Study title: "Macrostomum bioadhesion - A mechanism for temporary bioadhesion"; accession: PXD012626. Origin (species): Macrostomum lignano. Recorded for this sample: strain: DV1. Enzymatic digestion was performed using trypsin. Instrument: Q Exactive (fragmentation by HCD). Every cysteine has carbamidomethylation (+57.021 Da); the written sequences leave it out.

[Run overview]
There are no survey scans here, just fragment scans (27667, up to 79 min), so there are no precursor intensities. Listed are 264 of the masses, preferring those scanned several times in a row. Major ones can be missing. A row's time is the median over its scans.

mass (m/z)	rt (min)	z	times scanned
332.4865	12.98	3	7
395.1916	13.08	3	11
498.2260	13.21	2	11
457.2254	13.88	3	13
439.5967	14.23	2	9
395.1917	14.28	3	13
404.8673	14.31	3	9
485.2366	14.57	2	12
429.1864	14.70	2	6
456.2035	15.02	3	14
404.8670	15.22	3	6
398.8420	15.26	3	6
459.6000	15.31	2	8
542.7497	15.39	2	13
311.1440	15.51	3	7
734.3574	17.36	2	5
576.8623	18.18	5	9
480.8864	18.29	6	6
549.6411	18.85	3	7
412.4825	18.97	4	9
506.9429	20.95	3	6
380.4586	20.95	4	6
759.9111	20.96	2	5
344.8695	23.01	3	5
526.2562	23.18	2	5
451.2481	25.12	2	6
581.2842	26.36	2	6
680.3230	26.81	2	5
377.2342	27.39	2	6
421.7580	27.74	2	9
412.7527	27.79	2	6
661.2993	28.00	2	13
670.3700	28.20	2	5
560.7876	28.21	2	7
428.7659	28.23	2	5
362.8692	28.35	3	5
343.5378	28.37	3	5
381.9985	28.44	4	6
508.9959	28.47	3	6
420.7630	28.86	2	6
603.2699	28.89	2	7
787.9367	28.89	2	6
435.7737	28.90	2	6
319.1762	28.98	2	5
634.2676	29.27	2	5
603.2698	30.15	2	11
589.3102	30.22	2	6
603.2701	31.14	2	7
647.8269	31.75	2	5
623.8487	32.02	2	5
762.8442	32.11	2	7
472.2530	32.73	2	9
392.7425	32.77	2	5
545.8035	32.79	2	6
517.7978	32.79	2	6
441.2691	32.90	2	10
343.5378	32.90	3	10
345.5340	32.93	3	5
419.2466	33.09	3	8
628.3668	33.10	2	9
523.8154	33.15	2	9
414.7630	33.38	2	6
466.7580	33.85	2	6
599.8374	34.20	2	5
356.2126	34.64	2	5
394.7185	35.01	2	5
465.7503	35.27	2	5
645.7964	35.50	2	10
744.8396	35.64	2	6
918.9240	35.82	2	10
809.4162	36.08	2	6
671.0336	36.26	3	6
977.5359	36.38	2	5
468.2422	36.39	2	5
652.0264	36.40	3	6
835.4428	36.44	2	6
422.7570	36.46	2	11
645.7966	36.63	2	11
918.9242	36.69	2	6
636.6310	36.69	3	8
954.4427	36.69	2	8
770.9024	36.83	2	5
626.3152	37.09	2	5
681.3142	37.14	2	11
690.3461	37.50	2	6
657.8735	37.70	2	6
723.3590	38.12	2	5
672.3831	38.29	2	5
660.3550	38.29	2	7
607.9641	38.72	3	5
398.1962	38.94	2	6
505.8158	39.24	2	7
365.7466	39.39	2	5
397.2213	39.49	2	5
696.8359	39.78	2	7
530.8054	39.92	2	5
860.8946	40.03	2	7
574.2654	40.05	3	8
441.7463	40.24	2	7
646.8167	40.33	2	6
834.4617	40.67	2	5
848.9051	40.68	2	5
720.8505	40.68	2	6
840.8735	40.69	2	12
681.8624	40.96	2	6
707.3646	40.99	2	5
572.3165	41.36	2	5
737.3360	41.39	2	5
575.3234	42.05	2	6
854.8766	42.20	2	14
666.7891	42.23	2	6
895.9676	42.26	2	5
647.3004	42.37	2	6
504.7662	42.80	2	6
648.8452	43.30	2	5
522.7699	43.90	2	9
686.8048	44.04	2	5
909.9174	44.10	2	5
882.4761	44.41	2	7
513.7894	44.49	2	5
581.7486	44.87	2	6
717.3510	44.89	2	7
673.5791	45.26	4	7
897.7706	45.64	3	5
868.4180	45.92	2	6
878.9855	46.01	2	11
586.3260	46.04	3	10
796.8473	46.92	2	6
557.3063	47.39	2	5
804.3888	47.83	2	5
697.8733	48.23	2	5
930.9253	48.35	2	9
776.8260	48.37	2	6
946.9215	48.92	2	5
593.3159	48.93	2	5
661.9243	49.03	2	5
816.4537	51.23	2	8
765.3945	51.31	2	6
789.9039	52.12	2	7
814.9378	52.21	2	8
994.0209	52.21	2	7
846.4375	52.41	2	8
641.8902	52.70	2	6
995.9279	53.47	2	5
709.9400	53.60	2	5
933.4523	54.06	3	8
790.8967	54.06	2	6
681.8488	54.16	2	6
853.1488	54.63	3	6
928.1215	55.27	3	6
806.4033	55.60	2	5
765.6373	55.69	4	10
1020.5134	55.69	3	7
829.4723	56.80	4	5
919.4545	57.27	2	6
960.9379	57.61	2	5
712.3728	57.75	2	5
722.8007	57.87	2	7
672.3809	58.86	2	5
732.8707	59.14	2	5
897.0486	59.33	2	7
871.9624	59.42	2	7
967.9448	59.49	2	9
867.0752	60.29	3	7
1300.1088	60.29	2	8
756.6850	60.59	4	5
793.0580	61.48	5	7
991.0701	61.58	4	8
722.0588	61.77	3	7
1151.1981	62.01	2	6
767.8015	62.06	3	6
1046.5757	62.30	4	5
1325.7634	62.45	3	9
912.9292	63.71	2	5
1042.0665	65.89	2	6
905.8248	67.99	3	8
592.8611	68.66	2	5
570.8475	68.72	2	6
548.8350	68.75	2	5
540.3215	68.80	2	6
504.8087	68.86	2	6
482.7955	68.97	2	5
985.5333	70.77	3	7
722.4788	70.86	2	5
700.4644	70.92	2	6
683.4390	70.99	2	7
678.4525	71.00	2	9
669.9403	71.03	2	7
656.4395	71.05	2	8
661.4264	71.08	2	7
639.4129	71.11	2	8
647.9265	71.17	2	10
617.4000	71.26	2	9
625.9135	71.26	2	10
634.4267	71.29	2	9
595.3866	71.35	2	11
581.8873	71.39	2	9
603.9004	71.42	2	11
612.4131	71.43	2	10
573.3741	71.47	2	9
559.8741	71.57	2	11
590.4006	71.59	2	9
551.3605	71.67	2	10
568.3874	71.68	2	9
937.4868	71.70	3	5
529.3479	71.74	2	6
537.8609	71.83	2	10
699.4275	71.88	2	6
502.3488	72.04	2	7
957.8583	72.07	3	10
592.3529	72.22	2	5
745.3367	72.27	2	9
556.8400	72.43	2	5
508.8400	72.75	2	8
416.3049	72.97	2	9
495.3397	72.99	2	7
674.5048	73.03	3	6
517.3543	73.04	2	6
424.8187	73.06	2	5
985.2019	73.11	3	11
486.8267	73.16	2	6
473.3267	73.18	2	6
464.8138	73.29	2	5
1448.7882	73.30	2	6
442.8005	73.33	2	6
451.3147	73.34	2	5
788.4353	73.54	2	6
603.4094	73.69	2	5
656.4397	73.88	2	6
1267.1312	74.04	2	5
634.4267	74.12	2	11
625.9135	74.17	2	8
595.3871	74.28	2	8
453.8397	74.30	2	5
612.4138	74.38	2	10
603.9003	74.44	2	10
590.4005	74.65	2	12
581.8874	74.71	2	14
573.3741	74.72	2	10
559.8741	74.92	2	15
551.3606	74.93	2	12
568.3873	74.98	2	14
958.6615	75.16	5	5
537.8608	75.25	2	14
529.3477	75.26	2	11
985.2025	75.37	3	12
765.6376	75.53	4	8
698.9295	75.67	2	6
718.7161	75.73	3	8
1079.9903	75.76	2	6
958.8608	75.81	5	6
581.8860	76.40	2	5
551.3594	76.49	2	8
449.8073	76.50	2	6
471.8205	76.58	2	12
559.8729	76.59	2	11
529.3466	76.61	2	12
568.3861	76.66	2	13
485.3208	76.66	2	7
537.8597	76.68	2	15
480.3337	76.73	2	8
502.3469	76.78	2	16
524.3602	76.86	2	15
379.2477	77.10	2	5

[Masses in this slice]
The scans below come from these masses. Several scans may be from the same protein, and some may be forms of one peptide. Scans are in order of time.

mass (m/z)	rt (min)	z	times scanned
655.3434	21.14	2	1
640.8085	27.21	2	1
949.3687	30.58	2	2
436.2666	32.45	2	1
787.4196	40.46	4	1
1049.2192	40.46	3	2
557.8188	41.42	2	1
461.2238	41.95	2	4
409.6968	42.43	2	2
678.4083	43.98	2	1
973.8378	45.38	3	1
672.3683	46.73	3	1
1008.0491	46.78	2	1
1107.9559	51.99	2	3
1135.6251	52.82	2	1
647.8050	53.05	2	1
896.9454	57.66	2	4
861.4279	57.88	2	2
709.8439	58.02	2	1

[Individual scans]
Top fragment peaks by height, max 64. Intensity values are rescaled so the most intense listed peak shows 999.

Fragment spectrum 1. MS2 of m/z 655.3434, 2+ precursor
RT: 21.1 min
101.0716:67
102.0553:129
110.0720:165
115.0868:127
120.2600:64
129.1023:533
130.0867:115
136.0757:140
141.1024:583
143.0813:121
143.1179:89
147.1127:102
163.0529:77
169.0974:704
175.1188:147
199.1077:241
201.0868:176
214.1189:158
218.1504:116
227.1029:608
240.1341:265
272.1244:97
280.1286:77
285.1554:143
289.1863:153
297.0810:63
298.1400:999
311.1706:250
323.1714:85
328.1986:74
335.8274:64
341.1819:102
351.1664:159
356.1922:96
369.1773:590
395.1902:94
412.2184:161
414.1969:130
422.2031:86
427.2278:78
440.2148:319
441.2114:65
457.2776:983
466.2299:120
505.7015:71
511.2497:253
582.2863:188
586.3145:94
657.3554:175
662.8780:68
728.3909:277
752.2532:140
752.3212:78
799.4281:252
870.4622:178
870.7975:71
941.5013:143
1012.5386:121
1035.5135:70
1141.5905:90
Putative peptide: APEAAAAAAEPAAAK
How sure: very strong
Peak labels: [(147.1127, "y1 +K"), (218.1504, "y2 +A"), (289.1863, "y3 +A"), (457.2776, "y5 +PA"), (586.3145, "y6 +E"), (657.3554, "y7 +A"), (728.3909, "y8 +A"), (799.4281, "y9 +A"), (870.4622, "y10 +A"), (941.5013, "y11 +A"), (1012.5386, "y12 +A"), (1141.5905, "y13 +E"), (169.0974, "b2 +AP"), (298.1400, "b3 +E"), (369.1773, "b4 +A"), (440.2148, "b5 +A"), (511.2497, "b6 +A"), (582.2863, "b7 +A"), (129.1023, "y1-H2O"), (130.0867, "y1-NH3"), (356.1922, "y8-NH3++"), (427.2278, "y10-NH3++"), (280.1286, "b3-H2O"), (351.1664, "b4-H2O"), (422.2031, "b5-H2O"), (141.1024, "a2"), (341.1819, "a4"), (412.2184, "a5"), (115.0868, "int(AA-CO)"), (143.0813, "int(AA)"), (199.1077, "int(PE-CO)"), (201.0868, "int(EA)"), (214.1189, "int(AAA)"), (227.1029, "int(PE)"), (240.1341, "int(PAA)"), (272.1244, "int(EAA)"), (285.1554, "int(AAAA)"), (311.1706, "int(PAAA)"), (102.0553, "imm E")]

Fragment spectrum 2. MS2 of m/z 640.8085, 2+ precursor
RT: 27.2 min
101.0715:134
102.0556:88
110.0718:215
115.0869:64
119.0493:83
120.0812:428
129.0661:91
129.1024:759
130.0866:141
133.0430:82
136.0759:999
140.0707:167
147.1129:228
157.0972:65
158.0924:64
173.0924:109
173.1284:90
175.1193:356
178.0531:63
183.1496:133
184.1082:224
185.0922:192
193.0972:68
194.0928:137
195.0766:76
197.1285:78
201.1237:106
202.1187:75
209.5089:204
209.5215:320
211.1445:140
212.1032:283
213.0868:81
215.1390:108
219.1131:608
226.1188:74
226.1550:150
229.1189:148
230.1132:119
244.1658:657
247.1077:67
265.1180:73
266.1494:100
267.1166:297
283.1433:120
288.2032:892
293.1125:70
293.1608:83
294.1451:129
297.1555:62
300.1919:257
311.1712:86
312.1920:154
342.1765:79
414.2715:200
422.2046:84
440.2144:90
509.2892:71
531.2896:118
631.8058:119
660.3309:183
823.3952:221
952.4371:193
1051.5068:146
Putative peptide: QTVEYEQDLR
How sure: very strong
Peak labels: [(175.1193, "y1 +R"), (288.2032, "y2 +L"), (531.2896, "y4 +QD"), (660.3309, "y5 +E"), (823.3952, "y6 +Y"), (952.4371, "y7 +E"), (1051.5068, "y8 +V"), (230.1132, "b2 +QT"), (158.0924, "y1-NH3"), (212.1032, "b2-H2O"), (213.0868, "b2-NH3"), (311.1712, "b3-H2O"), (440.2144, "b4-H2O"), (101.0715, "a1"), (202.1187, "a2"), (631.8058, "precursor-H2O++"), (102.0556, "imm E"), (136.0759, "imm Y")]

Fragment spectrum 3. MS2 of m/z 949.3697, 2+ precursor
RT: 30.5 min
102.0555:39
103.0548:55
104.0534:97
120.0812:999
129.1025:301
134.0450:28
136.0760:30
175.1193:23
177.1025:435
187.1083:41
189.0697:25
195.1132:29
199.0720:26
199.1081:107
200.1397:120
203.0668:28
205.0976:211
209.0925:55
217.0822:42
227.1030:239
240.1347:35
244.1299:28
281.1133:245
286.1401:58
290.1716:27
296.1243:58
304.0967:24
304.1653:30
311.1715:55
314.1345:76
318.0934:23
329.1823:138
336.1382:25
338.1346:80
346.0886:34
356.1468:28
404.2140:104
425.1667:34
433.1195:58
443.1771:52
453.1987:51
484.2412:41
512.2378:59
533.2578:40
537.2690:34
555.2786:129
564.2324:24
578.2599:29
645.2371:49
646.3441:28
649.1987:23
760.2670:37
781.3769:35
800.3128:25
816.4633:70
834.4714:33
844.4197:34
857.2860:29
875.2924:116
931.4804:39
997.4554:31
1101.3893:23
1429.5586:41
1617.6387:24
Putative peptide: AKEPEPESESDDDMGFD
How sure: very strong
Peak labels: [(134.0450, "y1 +D"), (281.1133, "y2 +F"), (338.1346, "y3 +G"), (200.1397, "b2 +AK"), (329.1823, "b3 +E"), (555.2786, "b5 +PE"), (781.3769, "b7 +PE"), (997.4554, "b9 +SE"), (1429.5586, "b13"), (1617.6387, "b15 +MG"), (311.1715, "b3-H2O"), (537.2690, "b5-H2O"), (800.3128, "b15-H2O++"), (177.1025, "int(GF-CO)"), (189.0697, "int(MG)"), (199.0720, "int(ES-H2O)"), (199.1081, "int(EP-CO)"), (203.0668, "int(SD)"), (205.0976, "int(GF)"), (209.0925, "int(EP-H2O)"), (217.0822, "int(ES)"), (227.1030, "int(EP)"), (296.1243, "int(PES-H2O)"), (304.0967, "int(DMG)"), (314.1345, "int(PES)"), (318.0934, "int(SDD)"), (336.1382, "int(MGF)"), (346.0886, "int(DDD)"), (356.1468, "int(EPE)"), (433.1195, "int(SDDD)"), (443.1771, "int(EPES)"), (453.1987, "int(EPEP)"), (484.2412, "int(KEPE)"), (645.2371, "int(PESESD)"), (102.0555, "imm E"), (104.0534, "imm M"), (120.0812, "imm F")]

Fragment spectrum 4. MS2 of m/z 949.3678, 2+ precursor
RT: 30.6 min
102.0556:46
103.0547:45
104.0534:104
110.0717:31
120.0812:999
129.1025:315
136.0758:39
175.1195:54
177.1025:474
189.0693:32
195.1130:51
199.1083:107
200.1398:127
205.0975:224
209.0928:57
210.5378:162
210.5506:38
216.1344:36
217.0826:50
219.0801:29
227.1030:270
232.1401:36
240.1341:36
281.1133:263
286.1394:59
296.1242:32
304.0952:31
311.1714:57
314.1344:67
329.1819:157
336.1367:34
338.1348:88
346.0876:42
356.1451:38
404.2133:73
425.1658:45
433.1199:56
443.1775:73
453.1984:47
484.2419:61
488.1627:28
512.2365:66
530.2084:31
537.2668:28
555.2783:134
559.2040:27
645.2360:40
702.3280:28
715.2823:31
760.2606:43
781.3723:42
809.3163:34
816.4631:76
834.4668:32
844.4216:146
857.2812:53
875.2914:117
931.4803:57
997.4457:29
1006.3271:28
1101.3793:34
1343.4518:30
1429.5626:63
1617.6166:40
The same precursor as scan 3 and at about the same time. Recurring here: that scan's b3, b5, b7, b9, b13, b15, y2 and y3.
Putative peptide: AKEPEPESESDDDMGFD
How sure: very strong
Peak labels: [(281.1133, "y2 +FD"), (338.1348, "y3 +G"), (1343.4518, "y12"), (200.1398, "b2 +AK"), (329.1819, "b3 +E"), (555.2783, "b5 +PE"), (781.3723, "b7 +PE"), (997.4457, "b9 +SE"), (1429.5626, "b13"), (715.2823, "b13++"), (1617.6166, "b15 +MG"), (809.3163, "b15++"), (311.1714, "b3-H2O"), (537.2668, "b5-H2O"), (296.1242, "int(PES-H2O)"), (304.0952, "int(DMG)"), (314.1344, "int(PES)"), (336.1367, "int(MGF)"), (346.0876, "int(DDD)"), (356.1451, "int(EPE)"), (433.1199, "int(SDDD)"), (443.1775, "int(EPES)"), (453.1984, "int(EPEP)"), (484.2419, "int(KEPE)"), (530.2084, "int(PESES)"), (645.2360, "int(PESESD)"), (102.0556, "imm E"), (104.0534, "imm M"), (120.0812, "imm F")]

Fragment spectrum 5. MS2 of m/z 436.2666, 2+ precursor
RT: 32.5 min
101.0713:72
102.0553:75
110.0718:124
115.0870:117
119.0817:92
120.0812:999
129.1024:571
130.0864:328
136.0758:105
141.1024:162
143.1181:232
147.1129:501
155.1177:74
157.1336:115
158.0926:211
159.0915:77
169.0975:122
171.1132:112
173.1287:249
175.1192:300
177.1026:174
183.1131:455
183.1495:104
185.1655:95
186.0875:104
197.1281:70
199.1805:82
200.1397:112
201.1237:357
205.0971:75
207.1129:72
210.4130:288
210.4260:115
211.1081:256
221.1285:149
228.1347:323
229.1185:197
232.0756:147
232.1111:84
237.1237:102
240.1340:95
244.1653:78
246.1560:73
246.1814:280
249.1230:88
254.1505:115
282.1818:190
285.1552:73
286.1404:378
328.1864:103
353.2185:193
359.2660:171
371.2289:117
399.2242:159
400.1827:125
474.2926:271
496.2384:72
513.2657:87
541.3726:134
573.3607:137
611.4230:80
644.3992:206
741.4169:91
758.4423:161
Putative peptide: LNAVDLVK
How sure: very strong
Peak labels: [(147.1129, "y1 +K"), (246.1814, "y2 +V"), (359.2660, "y3 +L"), (474.2926, "y4 +D"), (573.3607, "y5 +V"), (644.3992, "y6 +A"), (758.4423, "y7 +N"), (228.1347, "b2 +LN"), (513.2657, "b5 +AVD"), (129.1024, "y1-H2O"), (130.0864, "y1-NH3"), (741.4169, "y7-NH3"), (211.1081, "b2-NH3"), (496.2384, "b5-NH3"), (200.1397, "a2"), (285.1552, "int(NAV)"), (286.1404, "int(AVD)"), (328.1864, "int(VDL)"), (399.2242, "int(AVDL)"), (400.1827, "int(NAVD)")]

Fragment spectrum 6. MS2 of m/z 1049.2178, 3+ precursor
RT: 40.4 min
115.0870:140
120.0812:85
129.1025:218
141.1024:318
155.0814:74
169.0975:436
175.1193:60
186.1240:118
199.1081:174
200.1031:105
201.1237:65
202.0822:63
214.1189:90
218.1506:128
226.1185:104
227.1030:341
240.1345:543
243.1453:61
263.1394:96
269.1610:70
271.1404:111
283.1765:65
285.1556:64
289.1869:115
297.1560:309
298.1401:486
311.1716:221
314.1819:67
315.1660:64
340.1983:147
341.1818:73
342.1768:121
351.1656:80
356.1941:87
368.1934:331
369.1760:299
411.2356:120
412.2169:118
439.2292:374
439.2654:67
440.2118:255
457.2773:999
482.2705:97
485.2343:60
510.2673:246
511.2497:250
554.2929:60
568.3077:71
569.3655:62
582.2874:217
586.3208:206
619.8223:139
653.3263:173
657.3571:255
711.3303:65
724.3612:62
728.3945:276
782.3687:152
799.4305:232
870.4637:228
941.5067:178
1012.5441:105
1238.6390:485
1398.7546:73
Compared with scan 1, the neutral mass is about 1835.96 Da heavier. Shared peaks include scan 1's y5, y6, y7, y8, y9, y10, y11 and y12.
Putative peptide: VKDLLSNVGSSVGAAPAAGAAAPEAAAAAAEPAAAK
How sure: strong
Peak labels: [(218.1506, "y2 +AK"), (289.1869, "y3 +A"), (457.2773, "y5 +PA"), (586.3208, "y6 +E"), (657.3571, "y7 +A"), (728.3945, "y8 +A"), (799.4305, "y9 +A"), (870.4637, "y10 +A"), (941.5067, "y11 +A"), (1012.5441, "y12 +A"), (1238.6390, "y14 +PE"), (619.8223, "y14++"), (569.3655, "b5"), (1398.7546, "b15"), (129.1025, "y1-H2O"), (201.1237, "y2-NH3"), (568.3077, "y6-H2O"), (200.1031, "int(GAA)"), (214.1189, "int(AAA)"), (240.1345, "int(AAP)"), (271.1404, "int(NVG)"), (285.1556, "int(AAAA)"), (297.1560, "int(GAAP)"), (298.1401, "int(APE)"), (311.1716, "int(AAPA)"), (315.1660, "int(LSN)"), (368.1934, "int(PAAGA)"), (369.1760, "int(AAPE)"), (439.2292, "int(PAAGAA)"), (440.2118, "int(PEAAA)"), (511.2497, "int(PEAAAA)")]

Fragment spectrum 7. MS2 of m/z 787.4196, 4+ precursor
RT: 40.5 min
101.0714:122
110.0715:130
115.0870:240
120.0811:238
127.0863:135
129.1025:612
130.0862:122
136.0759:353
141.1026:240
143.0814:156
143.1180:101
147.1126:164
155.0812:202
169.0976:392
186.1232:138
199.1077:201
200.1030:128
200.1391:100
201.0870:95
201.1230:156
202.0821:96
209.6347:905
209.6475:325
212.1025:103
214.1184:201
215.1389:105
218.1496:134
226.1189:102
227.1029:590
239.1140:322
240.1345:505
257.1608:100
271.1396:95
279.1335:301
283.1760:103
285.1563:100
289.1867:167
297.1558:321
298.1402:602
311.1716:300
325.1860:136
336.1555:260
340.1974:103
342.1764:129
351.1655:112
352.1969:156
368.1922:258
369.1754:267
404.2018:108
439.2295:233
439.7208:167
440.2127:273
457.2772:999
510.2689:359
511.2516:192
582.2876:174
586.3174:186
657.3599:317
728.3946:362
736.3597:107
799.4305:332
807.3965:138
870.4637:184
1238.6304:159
Putative peptide: VKDLLSNVGSSVGAAPAAGAAAPEAAAAAAEPAAAK with an M+1 precursor
How sure: strong
Peak labels: [(147.1126, "y1 +K"), (218.1496, "y2 +A"), (289.1867, "y3 +A"), (457.2772, "y5 +PA"), (586.3174, "y6 +E"), (657.3599, "y7 +A"), (728.3946, "y8 +A"), (799.4305, "y9 +A"), (870.4637, "y10 +A"), (1238.6304, "y14"), (129.1025, "y1-H2O"), (130.0862, "y1-NH3"), (200.1391, "y2-H2O"), (201.1230, "y2-NH3"), (325.1860, "b3-H2O"), (200.1030, "int(GAA)"), (214.1184, "int(AAA)"), (240.1345, "int(AAP)"), (271.1396, "int(NVG)"), (285.1563, "int(AAAA)"), (297.1558, "int(GAAP)"), (298.1402, "int(APE)"), (311.1716, "int(AAPA)"), (368.1922, "int(PAAGA)"), (369.1754, "int(AAPE)"), (439.2295, "int(PAAGAA)"), (440.2127, "int(PEAAA)"), (511.2516, "int(PEAAAA)")]

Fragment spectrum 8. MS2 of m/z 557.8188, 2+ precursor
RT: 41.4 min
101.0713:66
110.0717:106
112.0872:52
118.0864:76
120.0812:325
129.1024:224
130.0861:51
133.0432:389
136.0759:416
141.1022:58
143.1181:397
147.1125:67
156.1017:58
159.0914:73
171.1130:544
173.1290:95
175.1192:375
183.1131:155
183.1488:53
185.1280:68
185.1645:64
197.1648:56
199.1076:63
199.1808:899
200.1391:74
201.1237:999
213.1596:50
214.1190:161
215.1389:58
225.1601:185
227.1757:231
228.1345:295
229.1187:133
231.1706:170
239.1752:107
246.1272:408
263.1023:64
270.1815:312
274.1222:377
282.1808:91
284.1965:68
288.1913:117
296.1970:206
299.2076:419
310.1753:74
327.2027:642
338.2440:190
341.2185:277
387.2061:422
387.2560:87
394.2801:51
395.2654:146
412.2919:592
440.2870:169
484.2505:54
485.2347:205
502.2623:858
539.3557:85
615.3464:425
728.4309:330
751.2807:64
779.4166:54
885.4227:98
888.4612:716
Putative peptide: LICLLPTER
How sure: very strong
Peak labels: [(175.1192, "y1 +R"), (502.2623, "y4 +PTE"), (615.3464, "y5 +L"), (728.4309, "y6 +L"), (888.4612, "y7 +C"), (227.1757, "b2 +LI"), (387.2061, "b3 +C"), (484.2505, "y4-H2O"), (485.2347, "y4-NH3"), (199.1808, "a2"), (112.0872, "imm R-NH3"), (133.0432, "imm C(cam)")]

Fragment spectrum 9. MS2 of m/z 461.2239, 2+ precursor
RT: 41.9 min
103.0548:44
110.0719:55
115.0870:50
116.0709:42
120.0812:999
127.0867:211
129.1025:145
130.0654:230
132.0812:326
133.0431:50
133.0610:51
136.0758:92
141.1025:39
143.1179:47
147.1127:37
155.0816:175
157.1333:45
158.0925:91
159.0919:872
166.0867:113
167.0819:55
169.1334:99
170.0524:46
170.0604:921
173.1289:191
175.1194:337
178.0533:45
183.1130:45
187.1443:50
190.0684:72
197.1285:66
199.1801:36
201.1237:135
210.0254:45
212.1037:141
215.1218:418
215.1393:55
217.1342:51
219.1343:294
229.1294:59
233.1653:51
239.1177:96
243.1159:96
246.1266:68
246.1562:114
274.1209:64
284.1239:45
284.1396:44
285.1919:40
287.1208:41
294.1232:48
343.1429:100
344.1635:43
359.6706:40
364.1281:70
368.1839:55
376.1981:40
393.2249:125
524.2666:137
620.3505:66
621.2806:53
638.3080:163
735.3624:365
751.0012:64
Putative peptide: WPNMFAR
How sure: very strong
Peak labels: [(175.1194, "y1 +R"), (246.1562, "y2 +A"), (393.2249, "y3 +F"), (524.2666, "y4 +M"), (638.3080, "y5 +N"), (735.3624, "y6 +P"), (368.1839, "y6++"), (284.1396, "b2 +WP"), (158.0925, "y1-NH3"), (229.1294, "y2-NH3"), (376.1981, "y3-NH3"), (621.2806, "y5-NH3"), (359.6706, "y6-NH3++"), (343.1429, "int(PNM)"), (120.0812, "imm F"), (159.0919, "imm W")]

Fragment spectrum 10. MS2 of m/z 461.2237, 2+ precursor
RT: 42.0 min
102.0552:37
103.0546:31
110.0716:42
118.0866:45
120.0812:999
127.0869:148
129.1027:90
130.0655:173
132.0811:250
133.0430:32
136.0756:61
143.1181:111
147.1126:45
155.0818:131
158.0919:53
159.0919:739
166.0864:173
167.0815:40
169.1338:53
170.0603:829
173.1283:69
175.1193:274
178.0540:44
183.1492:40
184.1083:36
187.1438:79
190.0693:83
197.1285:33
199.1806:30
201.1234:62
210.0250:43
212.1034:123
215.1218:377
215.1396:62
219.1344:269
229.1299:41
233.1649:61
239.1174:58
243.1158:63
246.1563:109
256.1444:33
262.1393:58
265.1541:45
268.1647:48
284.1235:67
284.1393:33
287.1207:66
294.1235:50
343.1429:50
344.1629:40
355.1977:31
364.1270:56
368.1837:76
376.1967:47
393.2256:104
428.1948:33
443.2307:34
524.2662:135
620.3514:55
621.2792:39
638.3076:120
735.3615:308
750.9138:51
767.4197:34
The same precursor as scan 9 and at about the same time. Shared peaks include scan 9's b2, y1, y2, y3, y4, y5, y6 and y6++.
Putative peptide: WPNMFAR
How sure: very strong
Peak labels: [(175.1193, "y1 +R"), (246.1563, "y2 +A"), (393.2256, "y3 +F"), (524.2662, "y4 +M"), (638.3076, "y5 +N"), (735.3615, "y6 +P"), (368.1837, "y6++"), (284.1393, "b2 +WP"), (158.0919, "y1-NH3"), (229.1299, "y2-NH3"), (376.1967, "y3-NH3"), (621.2792, "y5-NH3"), (256.1444, "a2"), (184.1083, "int(PN-CO)"), (212.1034, "int(PN)"), (343.1429, "int(PNM)"), (120.0812, "imm F"), (159.0919, "imm W")]

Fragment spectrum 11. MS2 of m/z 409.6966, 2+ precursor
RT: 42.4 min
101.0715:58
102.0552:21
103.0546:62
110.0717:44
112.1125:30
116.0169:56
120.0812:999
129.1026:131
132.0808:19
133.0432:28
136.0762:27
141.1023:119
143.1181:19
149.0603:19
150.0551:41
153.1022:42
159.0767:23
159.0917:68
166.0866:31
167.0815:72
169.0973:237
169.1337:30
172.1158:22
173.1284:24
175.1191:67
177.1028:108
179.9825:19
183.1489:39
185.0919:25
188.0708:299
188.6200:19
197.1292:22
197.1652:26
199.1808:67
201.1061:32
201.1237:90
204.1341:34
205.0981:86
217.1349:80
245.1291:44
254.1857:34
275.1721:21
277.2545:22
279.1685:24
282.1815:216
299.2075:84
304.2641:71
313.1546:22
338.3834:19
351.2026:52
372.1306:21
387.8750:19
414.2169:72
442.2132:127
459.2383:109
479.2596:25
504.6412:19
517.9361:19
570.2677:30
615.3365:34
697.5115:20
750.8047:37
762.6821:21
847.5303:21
Putative peptide: no peptide assigned

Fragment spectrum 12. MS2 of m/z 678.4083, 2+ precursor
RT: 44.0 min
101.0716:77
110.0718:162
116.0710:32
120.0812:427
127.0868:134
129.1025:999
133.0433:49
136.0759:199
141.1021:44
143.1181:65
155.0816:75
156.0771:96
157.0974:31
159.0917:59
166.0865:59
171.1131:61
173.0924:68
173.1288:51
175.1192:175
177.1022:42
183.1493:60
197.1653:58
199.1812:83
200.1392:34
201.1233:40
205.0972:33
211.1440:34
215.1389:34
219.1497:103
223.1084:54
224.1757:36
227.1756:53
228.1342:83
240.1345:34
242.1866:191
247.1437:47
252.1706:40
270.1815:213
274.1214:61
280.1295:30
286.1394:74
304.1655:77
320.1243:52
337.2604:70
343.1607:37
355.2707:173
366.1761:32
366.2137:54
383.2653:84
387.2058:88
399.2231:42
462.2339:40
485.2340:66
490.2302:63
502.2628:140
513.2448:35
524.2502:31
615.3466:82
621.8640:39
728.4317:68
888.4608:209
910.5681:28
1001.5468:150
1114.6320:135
Relative to scan 8, the neutral mass is about 241.18 Da heavier. The peaks in common include scan 8's y1, y4, y5, y6 and y7.
Putative peptide: IKLICLLPTER
How sure: very strong
Peak labels: [(175.1192, "y1 +R"), (304.1655, "y2 +E"), (502.2628, "y4 +PT"), (615.3466, "y5 +L"), (728.4317, "y6 +L"), (888.4608, "y7 +C"), (1001.5468, "y8 +I"), (1114.6320, "y9 +L"), (621.8640, "y10++ +K"), (242.1866, "b2 +IK"), (355.2707, "b3 +L"), (485.2340, "y4-NH3"), (224.1757, "b2-H2O"), (337.2604, "b3-H2O"), (387.2058, "int(LIC)"), (133.0433, "imm C(cam)")]

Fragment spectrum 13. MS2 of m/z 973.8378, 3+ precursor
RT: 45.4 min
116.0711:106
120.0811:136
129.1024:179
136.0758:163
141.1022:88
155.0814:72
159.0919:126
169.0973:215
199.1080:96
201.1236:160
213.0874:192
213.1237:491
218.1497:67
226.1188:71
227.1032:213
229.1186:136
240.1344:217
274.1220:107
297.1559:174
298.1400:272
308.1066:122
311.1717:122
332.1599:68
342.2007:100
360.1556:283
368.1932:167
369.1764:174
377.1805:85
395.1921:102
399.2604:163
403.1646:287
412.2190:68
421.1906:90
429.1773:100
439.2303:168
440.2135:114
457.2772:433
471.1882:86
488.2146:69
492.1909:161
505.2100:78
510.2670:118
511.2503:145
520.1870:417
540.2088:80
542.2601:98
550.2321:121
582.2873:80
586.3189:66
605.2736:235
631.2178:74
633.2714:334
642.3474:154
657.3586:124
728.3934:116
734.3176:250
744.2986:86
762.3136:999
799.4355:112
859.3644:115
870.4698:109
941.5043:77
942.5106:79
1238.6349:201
Putative peptide: DLLSNVGSSVGAAPAAGAAAPEAAAAAAEPAAAK with an M+1 precursor
How sure: strong
Peak labels: [(218.1497, "y2 +AK"), (457.2772, "y5 +PAA"), (586.3189, "y6 +E"), (657.3586, "y7 +A"), (728.3934, "y8 +A"), (799.4355, "y9 +A"), (870.4698, "y10 +A"), (941.5043, "y11 +A"), (1238.6349, "y14 +PEA"), (229.1186, "b2 +DL"), (342.2007, "b3 +L"), (642.3474, "b6 +SNV"), (129.1024, "y1-H2O"), (201.1236, "a2"), (942.5106, "y11 iso1")]

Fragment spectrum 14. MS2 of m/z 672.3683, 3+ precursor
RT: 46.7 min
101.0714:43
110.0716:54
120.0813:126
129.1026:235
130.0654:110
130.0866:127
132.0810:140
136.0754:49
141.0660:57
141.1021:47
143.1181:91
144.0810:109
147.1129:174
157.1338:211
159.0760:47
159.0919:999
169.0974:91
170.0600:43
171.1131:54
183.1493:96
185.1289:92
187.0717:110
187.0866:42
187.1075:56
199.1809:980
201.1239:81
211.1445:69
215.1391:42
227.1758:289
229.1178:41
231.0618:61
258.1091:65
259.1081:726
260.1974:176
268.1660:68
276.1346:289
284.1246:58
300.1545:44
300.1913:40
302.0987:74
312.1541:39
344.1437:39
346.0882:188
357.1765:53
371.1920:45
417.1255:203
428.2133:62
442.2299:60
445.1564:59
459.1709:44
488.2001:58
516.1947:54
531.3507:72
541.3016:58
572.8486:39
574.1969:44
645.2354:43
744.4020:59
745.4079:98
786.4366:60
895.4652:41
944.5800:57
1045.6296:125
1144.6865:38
Putative peptide: ILADDDVEVTGDKISAILK
How sure: strong
Peak labels: [(147.1129, "y1 +K"), (260.1974, "y2 +L"), (531.3507, "y5 +SAI"), (944.5800, "y9"), (1045.6296, "y10 +T"), (1144.6865, "y11 +V"), (572.8486, "y11++"), (227.1758, "b2 +IL"), (129.1026, "y1-H2O"), (130.0866, "y1-NH3"), (199.1809, "a2"), (300.1545, "int(LAD)"), (302.0987, "int(ADD)"), (344.1437, "int(DVE)"), (346.0882, "int(DDD)"), (417.1255, "int(ADDD)"), (445.1564, "int(DDDV)"), (459.1709, "int(DDVE)")]

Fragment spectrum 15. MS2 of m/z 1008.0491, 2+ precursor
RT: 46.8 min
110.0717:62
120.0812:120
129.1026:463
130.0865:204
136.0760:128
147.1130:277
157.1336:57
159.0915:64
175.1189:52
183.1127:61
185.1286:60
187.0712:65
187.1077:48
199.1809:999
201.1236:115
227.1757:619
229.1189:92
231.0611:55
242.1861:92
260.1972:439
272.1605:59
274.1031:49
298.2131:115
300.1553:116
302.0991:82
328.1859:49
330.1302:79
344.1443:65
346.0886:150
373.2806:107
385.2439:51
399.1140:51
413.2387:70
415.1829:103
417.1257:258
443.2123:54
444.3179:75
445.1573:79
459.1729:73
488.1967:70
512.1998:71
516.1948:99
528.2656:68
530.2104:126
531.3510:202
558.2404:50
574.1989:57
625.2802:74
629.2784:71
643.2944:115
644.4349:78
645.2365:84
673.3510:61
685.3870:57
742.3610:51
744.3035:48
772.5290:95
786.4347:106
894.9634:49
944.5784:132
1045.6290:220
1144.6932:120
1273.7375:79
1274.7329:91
The same neutral mass as scan 14, in a different charge state and at about the same time. Recurring here: that scan's b2, y1, y2, y5, y9, y10 and y11.
Putative peptide: ILADDDVEVTGDKISAILK
How sure: very strong
Peak labels: [(147.1130, "y1 +K"), (260.1972, "y2 +L"), (373.2806, "y3 +I"), (444.3179, "y4 +A"), (531.3510, "y5 +S"), (644.4349, "y6 +I"), (772.5290, "y7 +K"), (944.5784, "y9 +GD"), (1045.6290, "y10 +T"), (1144.6932, "y11 +V"), (1273.7375, "y12 +E"), (894.9634, "y17++"), (227.1757, "b2 +IL"), (298.2131, "b3 +A"), (413.2387, "b4 +D"), (528.2656, "b5 +D"), (643.2944, "b6 +D"), (742.3610, "b7 +V"), (129.1026, "y1-H2O"), (130.0865, "y1-NH3"), (242.1861, "y2-H2O"), (625.2802, "b6-H2O"), (199.1809, "a2"), (385.2439, "a4"), (157.1336, "int(LA-CO)"), (183.1127, "int(VT-H2O)"), (185.1286, "int(LA)"), (187.0712, "int(AD)"), (201.1236, "int(VT)"), (229.1189, "int(VE)"), (231.0611, "int(DD)"), (272.1605, "int(ISA)"), (274.1031, "int(TGD)"), (300.1553, "int(LAD)"), (302.0991, "int(ADD)"), (328.1859, "int(VEV)"), (330.1302, "int(DDV)"), (344.1443, "int(DVE)"), (346.0886, "int(DDD)"), (415.1829, "int(LADD)"), (417.1257, "int(ADDD)"), (443.2123, "int(DVEV)"), (445.1573, "int(DDDV)"), (459.1729, "int(DDVE)"), (1274.7329, "y12 iso1")]

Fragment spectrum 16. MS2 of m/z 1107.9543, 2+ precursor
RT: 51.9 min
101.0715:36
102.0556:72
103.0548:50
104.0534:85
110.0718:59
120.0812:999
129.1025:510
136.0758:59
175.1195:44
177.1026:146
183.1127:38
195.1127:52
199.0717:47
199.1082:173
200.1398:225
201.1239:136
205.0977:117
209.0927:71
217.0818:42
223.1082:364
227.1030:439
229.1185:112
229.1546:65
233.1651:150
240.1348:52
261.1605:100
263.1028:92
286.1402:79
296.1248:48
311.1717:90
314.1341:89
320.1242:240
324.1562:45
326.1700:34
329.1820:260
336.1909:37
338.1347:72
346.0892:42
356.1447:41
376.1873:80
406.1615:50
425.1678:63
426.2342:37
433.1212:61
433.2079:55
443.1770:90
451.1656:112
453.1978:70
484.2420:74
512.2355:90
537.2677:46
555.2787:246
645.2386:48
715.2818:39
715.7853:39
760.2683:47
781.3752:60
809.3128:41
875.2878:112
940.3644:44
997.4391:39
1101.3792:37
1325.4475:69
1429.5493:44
Against scan 3, this peptide measures about 317.17 Da heavier. Recurring here: scan 3's b2, b3, b5, b7, b9 and b13.
Putative peptide: AKEPEPESESDDDMGFDLFG
How sure: very strong
Peak labels: [(223.1082, "y2 +FG"), (336.1909, "y3 +L"), (200.1398, "b2 +AK"), (329.1820, "b3 +E"), (426.2342, "b4 +P"), (555.2787, "b5 +E"), (781.3752, "b7 +PE"), (997.4391, "b9 +SE"), (1429.5493, "b13"), (715.2818, "b13++"), (809.3128, "b15++ +MG"), (940.3644, "b17++ +FD"), (205.0977, "y2-H2O"), (433.2079, "y4-H2O"), (183.1127, "b2-NH3"), (311.1717, "b3-H2O"), (537.2677, "b5-H2O"), (296.1248, "int(PES-H2O)"), (314.1341, "int(PES)"), (320.1242, "int(GFD)"), (324.1562, "int(PEP)"), (338.1347, "int(EPE-H2O)"), (346.0892, "int(DDD)"), (356.1447, "int(EPE)"), (376.1873, "int(FDL)"), (433.1212, "int(SDDD)"), (443.1770, "int(EPES)"), (451.1656, "int(DMGF)"), (453.1978, "int(EPEP)"), (484.2420, "int(KEPE)"), (645.2386, "int(PESESD)"), (102.0556, "imm E"), (104.0534, "imm M"), (120.0812, "imm F"), (715.7853, "b13++ iso1")]

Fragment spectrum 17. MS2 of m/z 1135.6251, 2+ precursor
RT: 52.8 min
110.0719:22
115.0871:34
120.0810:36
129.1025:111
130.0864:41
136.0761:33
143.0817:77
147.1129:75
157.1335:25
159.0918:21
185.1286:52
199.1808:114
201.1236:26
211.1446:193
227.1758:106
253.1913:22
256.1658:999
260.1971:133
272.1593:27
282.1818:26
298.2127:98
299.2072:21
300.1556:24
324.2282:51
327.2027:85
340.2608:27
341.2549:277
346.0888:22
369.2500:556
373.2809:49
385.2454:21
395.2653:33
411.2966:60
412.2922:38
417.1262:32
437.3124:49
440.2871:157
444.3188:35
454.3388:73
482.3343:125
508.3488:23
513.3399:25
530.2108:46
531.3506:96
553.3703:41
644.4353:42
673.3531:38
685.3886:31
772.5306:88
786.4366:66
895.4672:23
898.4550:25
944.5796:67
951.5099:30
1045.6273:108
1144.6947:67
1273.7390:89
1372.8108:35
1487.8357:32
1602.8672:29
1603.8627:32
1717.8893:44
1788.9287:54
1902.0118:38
Compared with scan 15, this peptide measures about 255.15 Da heavier. The peaks in common include that scan's y4, y5, y6, y7, y9, y10, y11 and y12. Shifted by that mass: scan 15's b2 to 482.3343 (b5 here), b3 to 553.3703 (b6 here), b6 to 898.4550 (b9 here).
Putative peptide: AALILADDDVEVTGDKISAILK
How sure: very strong
Peak labels: [(147.1129, "y1 +K"), (260.1971, "y2 +L"), (373.2809, "y3 +I"), (444.3188, "y4 +A"), (531.3506, "y5 +S"), (644.4353, "y6 +I"), (772.5306, "y7 +K"), (944.5796, "y9 +GD"), (1045.6273, "y10 +T"), (1144.6947, "y11 +V"), (1273.7390, "y12 +E"), (1372.8108, "y13 +V"), (1487.8357, "y14 +D"), (1602.8672, "y15 +D"), (1717.8893, "y16 +D"), (1788.9287, "y17 +A"), (1902.0118, "y18 +L"), (951.5099, "y18++"), (143.0817, "b2 +AA"), (256.1658, "b3 +L"), (369.2500, "b4 +I"), (482.3343, "b5 +L"), (553.3703, "b6 +A"), (898.4550, "b9 +DDD"), (129.1025, "y1-H2O"), (130.0864, "y1-NH3"), (513.3399, "y5-H2O"), (115.0871, "a2"), (341.2549, "a4"), (454.3388, "a5"), (157.1335, "int(AL-CO)"), (185.1286, "int(AL)"), (199.1808, "int(LI-CO)"), (201.1236, "int(VT)"), (227.1758, "int(LI)"), (272.1593, "int(ISA)"), (298.2127, "int(ALI)"), (300.1556, "int(LAD)"), (340.2608, "int(LIL)"), (346.0888, "int(DDD)"), (385.2454, "int(ISAI)"), (411.2966, "int(ALIL)"), (417.1262, "int(ADDD)"), (1603.8627, "y15 iso1")]

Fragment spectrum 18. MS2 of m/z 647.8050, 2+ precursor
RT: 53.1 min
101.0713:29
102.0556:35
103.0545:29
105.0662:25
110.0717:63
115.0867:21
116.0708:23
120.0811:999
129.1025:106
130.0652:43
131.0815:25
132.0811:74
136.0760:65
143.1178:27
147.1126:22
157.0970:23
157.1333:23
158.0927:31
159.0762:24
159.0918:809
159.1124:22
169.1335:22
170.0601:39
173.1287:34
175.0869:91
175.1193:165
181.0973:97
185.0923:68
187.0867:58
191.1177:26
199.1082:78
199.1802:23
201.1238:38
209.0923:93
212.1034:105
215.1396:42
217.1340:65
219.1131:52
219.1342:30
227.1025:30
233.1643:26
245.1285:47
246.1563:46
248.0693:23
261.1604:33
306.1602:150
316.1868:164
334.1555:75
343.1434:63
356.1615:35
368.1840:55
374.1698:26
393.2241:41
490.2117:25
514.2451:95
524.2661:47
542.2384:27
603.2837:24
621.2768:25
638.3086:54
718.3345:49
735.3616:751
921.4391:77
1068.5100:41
Relative to scan 9, the neutral mass is about 373.16 Da heavier. Shared peaks include scan 9's y1, y2, y3, y4, y5, y6 and y6++.
Putative peptide: EPFWPNMFAR
How sure: very strong
Peak labels: [(175.1193, "y1 +R"), (246.1563, "y2 +A"), (393.2241, "y3 +F"), (524.2661, "y4 +M"), (638.3086, "y5 +N"), (735.3616, "y6 +P"), (368.1840, "y6++"), (921.4391, "y7 +W"), (1068.5100, "y8 +F"), (227.1025, "b2 +EP"), (374.1698, "b3 +F"), (158.0927, "y1-NH3"), (621.2768, "y5-NH3"), (718.3345, "y6-NH3"), (209.0923, "b2-H2O"), (356.1615, "b3-H2O"), (542.2384, "b4-H2O"), (102.0556, "a1"), (199.1082, "a2"), (191.1177, "int(FA-CO)"), (212.1034, "int(PN)"), (217.1340, "int(PF-CO)"), (219.1131, "int(FA)"), (245.1285, "int(PF)"), (306.1602, "int(FW-CO)"), (334.1555, "int(FW)"), (343.1434, "int(PNM)"), (490.2117, "int(PNMF)"), (120.0811, "imm F"), (159.0918, "imm W")]

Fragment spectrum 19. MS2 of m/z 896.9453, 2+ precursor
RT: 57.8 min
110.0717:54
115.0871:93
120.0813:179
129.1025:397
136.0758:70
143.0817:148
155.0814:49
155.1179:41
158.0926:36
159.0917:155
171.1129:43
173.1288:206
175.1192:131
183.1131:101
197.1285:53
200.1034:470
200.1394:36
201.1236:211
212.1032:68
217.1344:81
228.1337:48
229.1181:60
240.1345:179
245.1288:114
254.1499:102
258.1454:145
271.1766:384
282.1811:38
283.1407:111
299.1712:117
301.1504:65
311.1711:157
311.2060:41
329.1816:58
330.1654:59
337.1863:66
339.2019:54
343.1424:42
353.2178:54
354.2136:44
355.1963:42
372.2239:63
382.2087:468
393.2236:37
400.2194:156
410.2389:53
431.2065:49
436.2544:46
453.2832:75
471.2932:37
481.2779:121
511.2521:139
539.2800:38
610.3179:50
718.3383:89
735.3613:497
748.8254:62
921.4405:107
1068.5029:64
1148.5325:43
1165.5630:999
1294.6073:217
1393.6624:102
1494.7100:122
Compared with scan 18, this peptide measures about 498.28 Da heavier. Shared peaks include that scan's y1, y3, y6, y7 and y8.
Putative peptide: AAGVTVEPFWPNMFAR
How sure: very strong
Peak labels: [(175.1192, "y1 +R"), (393.2236, "y3 +FA"), (735.3613, "y6 +PNM"), (921.4405, "y7 +W"), (1068.5029, "y8 +F"), (1165.5630, "y9 +P"), (1294.6073, "y10 +E"), (1393.6624, "y11 +V"), (1494.7100, "y12 +T"), (143.0817, "b2 +AA"), (200.1034, "b3 +G"), (299.1712, "b4 +V"), (400.2194, "b5 +T"), (158.0926, "y1-NH3"), (718.3383, "y6-NH3"), (1148.5325, "y9-NH3"), (382.2087, "b5-H2O"), (481.2779, "b6-H2O"), (610.3179, "b7-H2O"), (115.0871, "a2"), (271.1766, "a4"), (372.2239, "a5"), (173.1288, "int(VT-CO)"), (183.1131, "int(VT-H2O)"), (201.1236, "int(VT)"), (212.1032, "int(PN)"), (217.1344, "int(PF-CO)"), (228.1337, "int(AGV)"), (229.1181, "int(VE)"), (240.1345, "int(GVT-H2O)"), (245.1288, "int(PF)"), (258.1454, "int(GVT)"), (329.1816, "int(AGVT)"), (330.1654, "int(TVE)"), (343.1424, "int(PNM)"), (431.2065, "int(PFW)"), (120.0813, "imm F"), (159.0917, "imm W")]

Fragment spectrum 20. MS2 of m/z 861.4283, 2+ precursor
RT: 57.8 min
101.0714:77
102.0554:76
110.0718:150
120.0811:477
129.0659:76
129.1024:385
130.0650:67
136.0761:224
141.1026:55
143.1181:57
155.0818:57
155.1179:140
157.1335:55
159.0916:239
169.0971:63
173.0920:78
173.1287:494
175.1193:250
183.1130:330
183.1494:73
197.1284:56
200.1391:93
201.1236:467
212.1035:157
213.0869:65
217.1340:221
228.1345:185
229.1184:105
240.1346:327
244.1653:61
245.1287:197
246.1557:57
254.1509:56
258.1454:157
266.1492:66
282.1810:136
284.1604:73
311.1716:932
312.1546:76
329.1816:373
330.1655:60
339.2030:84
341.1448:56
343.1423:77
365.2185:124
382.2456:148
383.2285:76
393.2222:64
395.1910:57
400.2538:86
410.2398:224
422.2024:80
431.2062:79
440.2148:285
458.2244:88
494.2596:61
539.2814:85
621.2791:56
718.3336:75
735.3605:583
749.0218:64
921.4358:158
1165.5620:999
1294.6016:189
Against scan 19, this peptide measures about 71.03 Da lighter. Recurring here: that scan's y1, y3, y6, y7, y9 and y10. Shifted by that mass: that scan's b3 to 129.0659 (b2 here), b4 to 228.1345 (b3 here), b5 to 329.1816 (b4 here).
Putative peptide: AGVTVEPFWPNMFAR
How sure: very strong
Peak labels: [(175.1193, "y1 +R"), (246.1557, "y2 +A"), (393.2222, "y3 +F"), (735.3605, "y6 +PNM"), (921.4358, "y7 +W"), (1165.5620, "y9 +PF"), (1294.6016, "y10 +E"), (129.0659, "b2 +AG"), (228.1345, "b3 +V"), (329.1816, "b4 +T"), (621.2791, "y5-NH3"), (718.3336, "y6-NH3"), (311.1716, "b4-H2O"), (410.2398, "b5-H2O"), (539.2814, "b6-H2O"), (101.0714, "a2"), (200.1391, "a3"), (173.1287, "int(VT-CO)"), (183.1130, "int(VT-H2O)"), (201.1236, "int(VT)"), (212.1035, "int(PN)"), (217.1340, "int(PF-CO)"), (229.1184, "int(VE)"), (240.1346, "int(GVT-H2O)"), (245.1287, "int(PF)"), (258.1454, "int(GVT)"), (312.1546, "int(TVE-H2O)"), (330.1655, "int(TVE)"), (343.1423, "int(PNM)"), (431.2062, "int(PFW)"), (102.0554, "imm E"), (120.0811, "imm F"), (159.0916, "imm W")]

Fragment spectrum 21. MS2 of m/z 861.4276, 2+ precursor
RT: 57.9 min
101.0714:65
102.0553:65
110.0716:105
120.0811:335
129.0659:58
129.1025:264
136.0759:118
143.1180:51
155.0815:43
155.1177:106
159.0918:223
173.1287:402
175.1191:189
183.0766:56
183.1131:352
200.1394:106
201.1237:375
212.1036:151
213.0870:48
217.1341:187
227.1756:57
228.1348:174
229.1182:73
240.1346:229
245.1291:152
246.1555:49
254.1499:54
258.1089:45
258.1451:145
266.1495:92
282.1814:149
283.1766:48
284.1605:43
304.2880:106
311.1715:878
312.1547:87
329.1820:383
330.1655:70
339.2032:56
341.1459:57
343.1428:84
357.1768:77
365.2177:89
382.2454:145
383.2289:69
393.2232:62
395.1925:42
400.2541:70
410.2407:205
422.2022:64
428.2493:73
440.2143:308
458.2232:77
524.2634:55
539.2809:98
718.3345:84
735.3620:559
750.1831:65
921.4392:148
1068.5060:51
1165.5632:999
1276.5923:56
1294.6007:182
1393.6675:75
Same precursor as scan 20 and at about the same time. The peaks in common include that scan's b4, y1, y2, y3, y6, y7, y9 and y10.
Putative peptide: AGVTVEPFWPNMFAR
How sure: very strong
Peak labels: [(175.1191, "y1 +R"), (246.1555, "y2 +A"), (393.2232, "y3 +F"), (524.2634, "y4 +M"), (735.3620, "y6 +PN"), (921.4392, "y7 +W"), (1068.5060, "y8 +F"), (1165.5632, "y9 +P"), (1294.6007, "y10 +E"), (1393.6675, "y11 +V"), (129.0659, "b2 +AG"), (228.1348, "b3 +V"), (329.1820, "b4 +T"), (428.2493, "b5 +V"), (718.3345, "y6-NH3"), (1276.5923, "y10-H2O"), (311.1715, "b4-H2O"), (410.2407, "b5-H2O"), (539.2809, "b6-H2O"), (101.0714, "a2"), (200.1394, "a3"), (400.2541, "a5"), (173.1287, "int(VT-CO)"), (183.1131, "int(VT-H2O)"), (201.1237, "int(VT)"), (212.1036, "int(PN)"), (217.1341, "int(PF-CO)"), (229.1182, "int(VE)"), (240.1346, "int(GVT-H2O)"), (245.1291, "int(PF)"), (258.1451, "int(GVT)"), (312.1547, "int(TVE-H2O)"), (330.1655, "int(TVE)"), (343.1428, "int(PNM)"), (102.0553, "imm E"), (120.0811, "imm F"), (159.0918, "imm W")]

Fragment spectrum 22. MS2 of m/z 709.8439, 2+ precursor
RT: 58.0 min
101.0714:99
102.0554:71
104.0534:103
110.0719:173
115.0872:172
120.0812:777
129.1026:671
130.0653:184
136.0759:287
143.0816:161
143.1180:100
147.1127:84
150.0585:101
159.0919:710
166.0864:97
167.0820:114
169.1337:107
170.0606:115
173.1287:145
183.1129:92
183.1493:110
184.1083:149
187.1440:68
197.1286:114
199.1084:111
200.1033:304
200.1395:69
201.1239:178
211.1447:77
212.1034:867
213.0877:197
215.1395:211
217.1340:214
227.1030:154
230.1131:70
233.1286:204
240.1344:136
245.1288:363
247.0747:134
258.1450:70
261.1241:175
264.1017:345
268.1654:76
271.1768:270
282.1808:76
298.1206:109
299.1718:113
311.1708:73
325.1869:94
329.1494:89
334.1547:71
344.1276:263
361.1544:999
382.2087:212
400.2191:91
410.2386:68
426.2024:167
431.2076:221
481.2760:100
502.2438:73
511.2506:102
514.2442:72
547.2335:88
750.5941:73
Against scan 19, the neutral mass is about 374.20 Da lighter. Recurring here: scan 19's b2, b3, b4 and b5. Shifted by that mass: scan 19's y6 to 361.1544 (y3 here), y7 to 547.2335 (y4 here).
Putative peptide: AAGVTVEPFWPNM
How sure: very strong
Peak labels: [(150.0585, "y1 +M"), (264.1017, "y2 +N"), (361.1544, "y3 +P"), (547.2335, "y4 +W"), (143.0816, "b2 +AA"), (200.1033, "b3 +G"), (299.1718, "b4 +V"), (400.2191, "b5 +T"), (247.0747, "y2-NH3"), (344.1276, "y3-NH3"), (382.2087, "b5-H2O"), (481.2760, "b6-H2O"), (115.0872, "a2"), (271.1768, "a4"), (240.1344, "int(GVT-H2O)"), (258.1450, "int(GVT)"), (431.2076, "int(PFW)"), (102.0554, "imm E"), (104.0534, "imm M"), (120.0812, "imm F"), (159.0919, "imm W")]

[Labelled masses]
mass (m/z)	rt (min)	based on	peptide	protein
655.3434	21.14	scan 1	APEAAAAAAEPAAAK	Large ribosomal subunit protein P1 (A0A267ETJ4)
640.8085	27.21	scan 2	QTVEYEQDLR	Uncharacterized protein (A0A267E5W2)
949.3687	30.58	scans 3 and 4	AKEPEPESESDDDMGFD	Large ribosomal subunit protein P1 (A0A267ETJ4)
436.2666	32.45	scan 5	LNAVDLVK	Uncharacterized protein (A0A267E5W2)
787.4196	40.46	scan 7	VKDLLSNVGSSVGAAPAAGAAAPEAAAAAAEPAAAK with an M+1 precursor	Large ribosomal subunit protein P1 (A0A267ETJ4)
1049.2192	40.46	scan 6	VKDLLSNVGSSVGAAPAAGAAAPEAAAAAAEPAAAK	Large ribosomal subunit protein P1 (A0A267ETJ4)
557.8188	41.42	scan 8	LICLLPTER	Glutathione reductase (A0A1I8I0W6)
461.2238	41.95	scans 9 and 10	WPNMFAR	Large ribosomal subunit protein P1 (A0A267ETJ4)
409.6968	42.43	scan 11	unknown	-
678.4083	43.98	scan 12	IKLICLLPTER	Glutathione reductase (A0A1I8I0W6)
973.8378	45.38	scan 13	DLLSNVGSSVGAAPAAGAAAPEAAAAAAEPAAAK with an M+1 precursor	Large ribosomal subunit protein P1 (A0A267ETJ4)
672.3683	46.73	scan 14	ILADDDVEVTGDKISAILK	Large ribosomal subunit protein P1 (A0A267ETJ4)
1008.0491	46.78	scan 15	ILADDDVEVTGDKISAILK	Large ribosomal subunit protein P1 (A0A267ETJ4)
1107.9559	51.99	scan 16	AKEPEPESESDDDMGFDLFG	Large ribosomal subunit protein P1 (A0A267ETJ4)
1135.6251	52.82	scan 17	AALILADDDVEVTGDKISAILK	Large ribosomal subunit protein P1 (A0A267ETJ4)
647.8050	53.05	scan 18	EPFWPNMFAR	Large ribosomal subunit protein P1 (A0A267ETJ4)
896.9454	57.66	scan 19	AAGVTVEPFWPNMFAR	Large ribosomal subunit protein P1 (A0A267ETJ4)
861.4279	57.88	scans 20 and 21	AGVTVEPFWPNMFAR	Large ribosomal subunit protein P1 (A0A267ETJ4)
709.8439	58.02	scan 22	AAGVTVEPFWPNM	Large ribosomal subunit protein P1 (A0A267ETJ4)

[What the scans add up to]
- Scans 1, 3, 4, 6, 7, 9, 10, 13, 14, 15, 16, 17, 18, 19, 20, 21 and 22: 12 peptides of Large ribosomal subunit protein P1 (BOX15_Mlig031273g1, A0A267ETJ4). These scans cover residues 16-53, 60-95 and 98-117 of its 117 residues.
- Scans 2 and 5: 2 peptides of Uncharacterized protein (BOX15_Mlig006034g2, A0A267E5W2). These scans cover residues 170-179 and 289-296 of its 599 residues.
- Scans 8 and 12: 2 peptides of Glutathione reductase (A0A1I8I0W6). These scans cover residues 1086-1096 of its 2279 residues.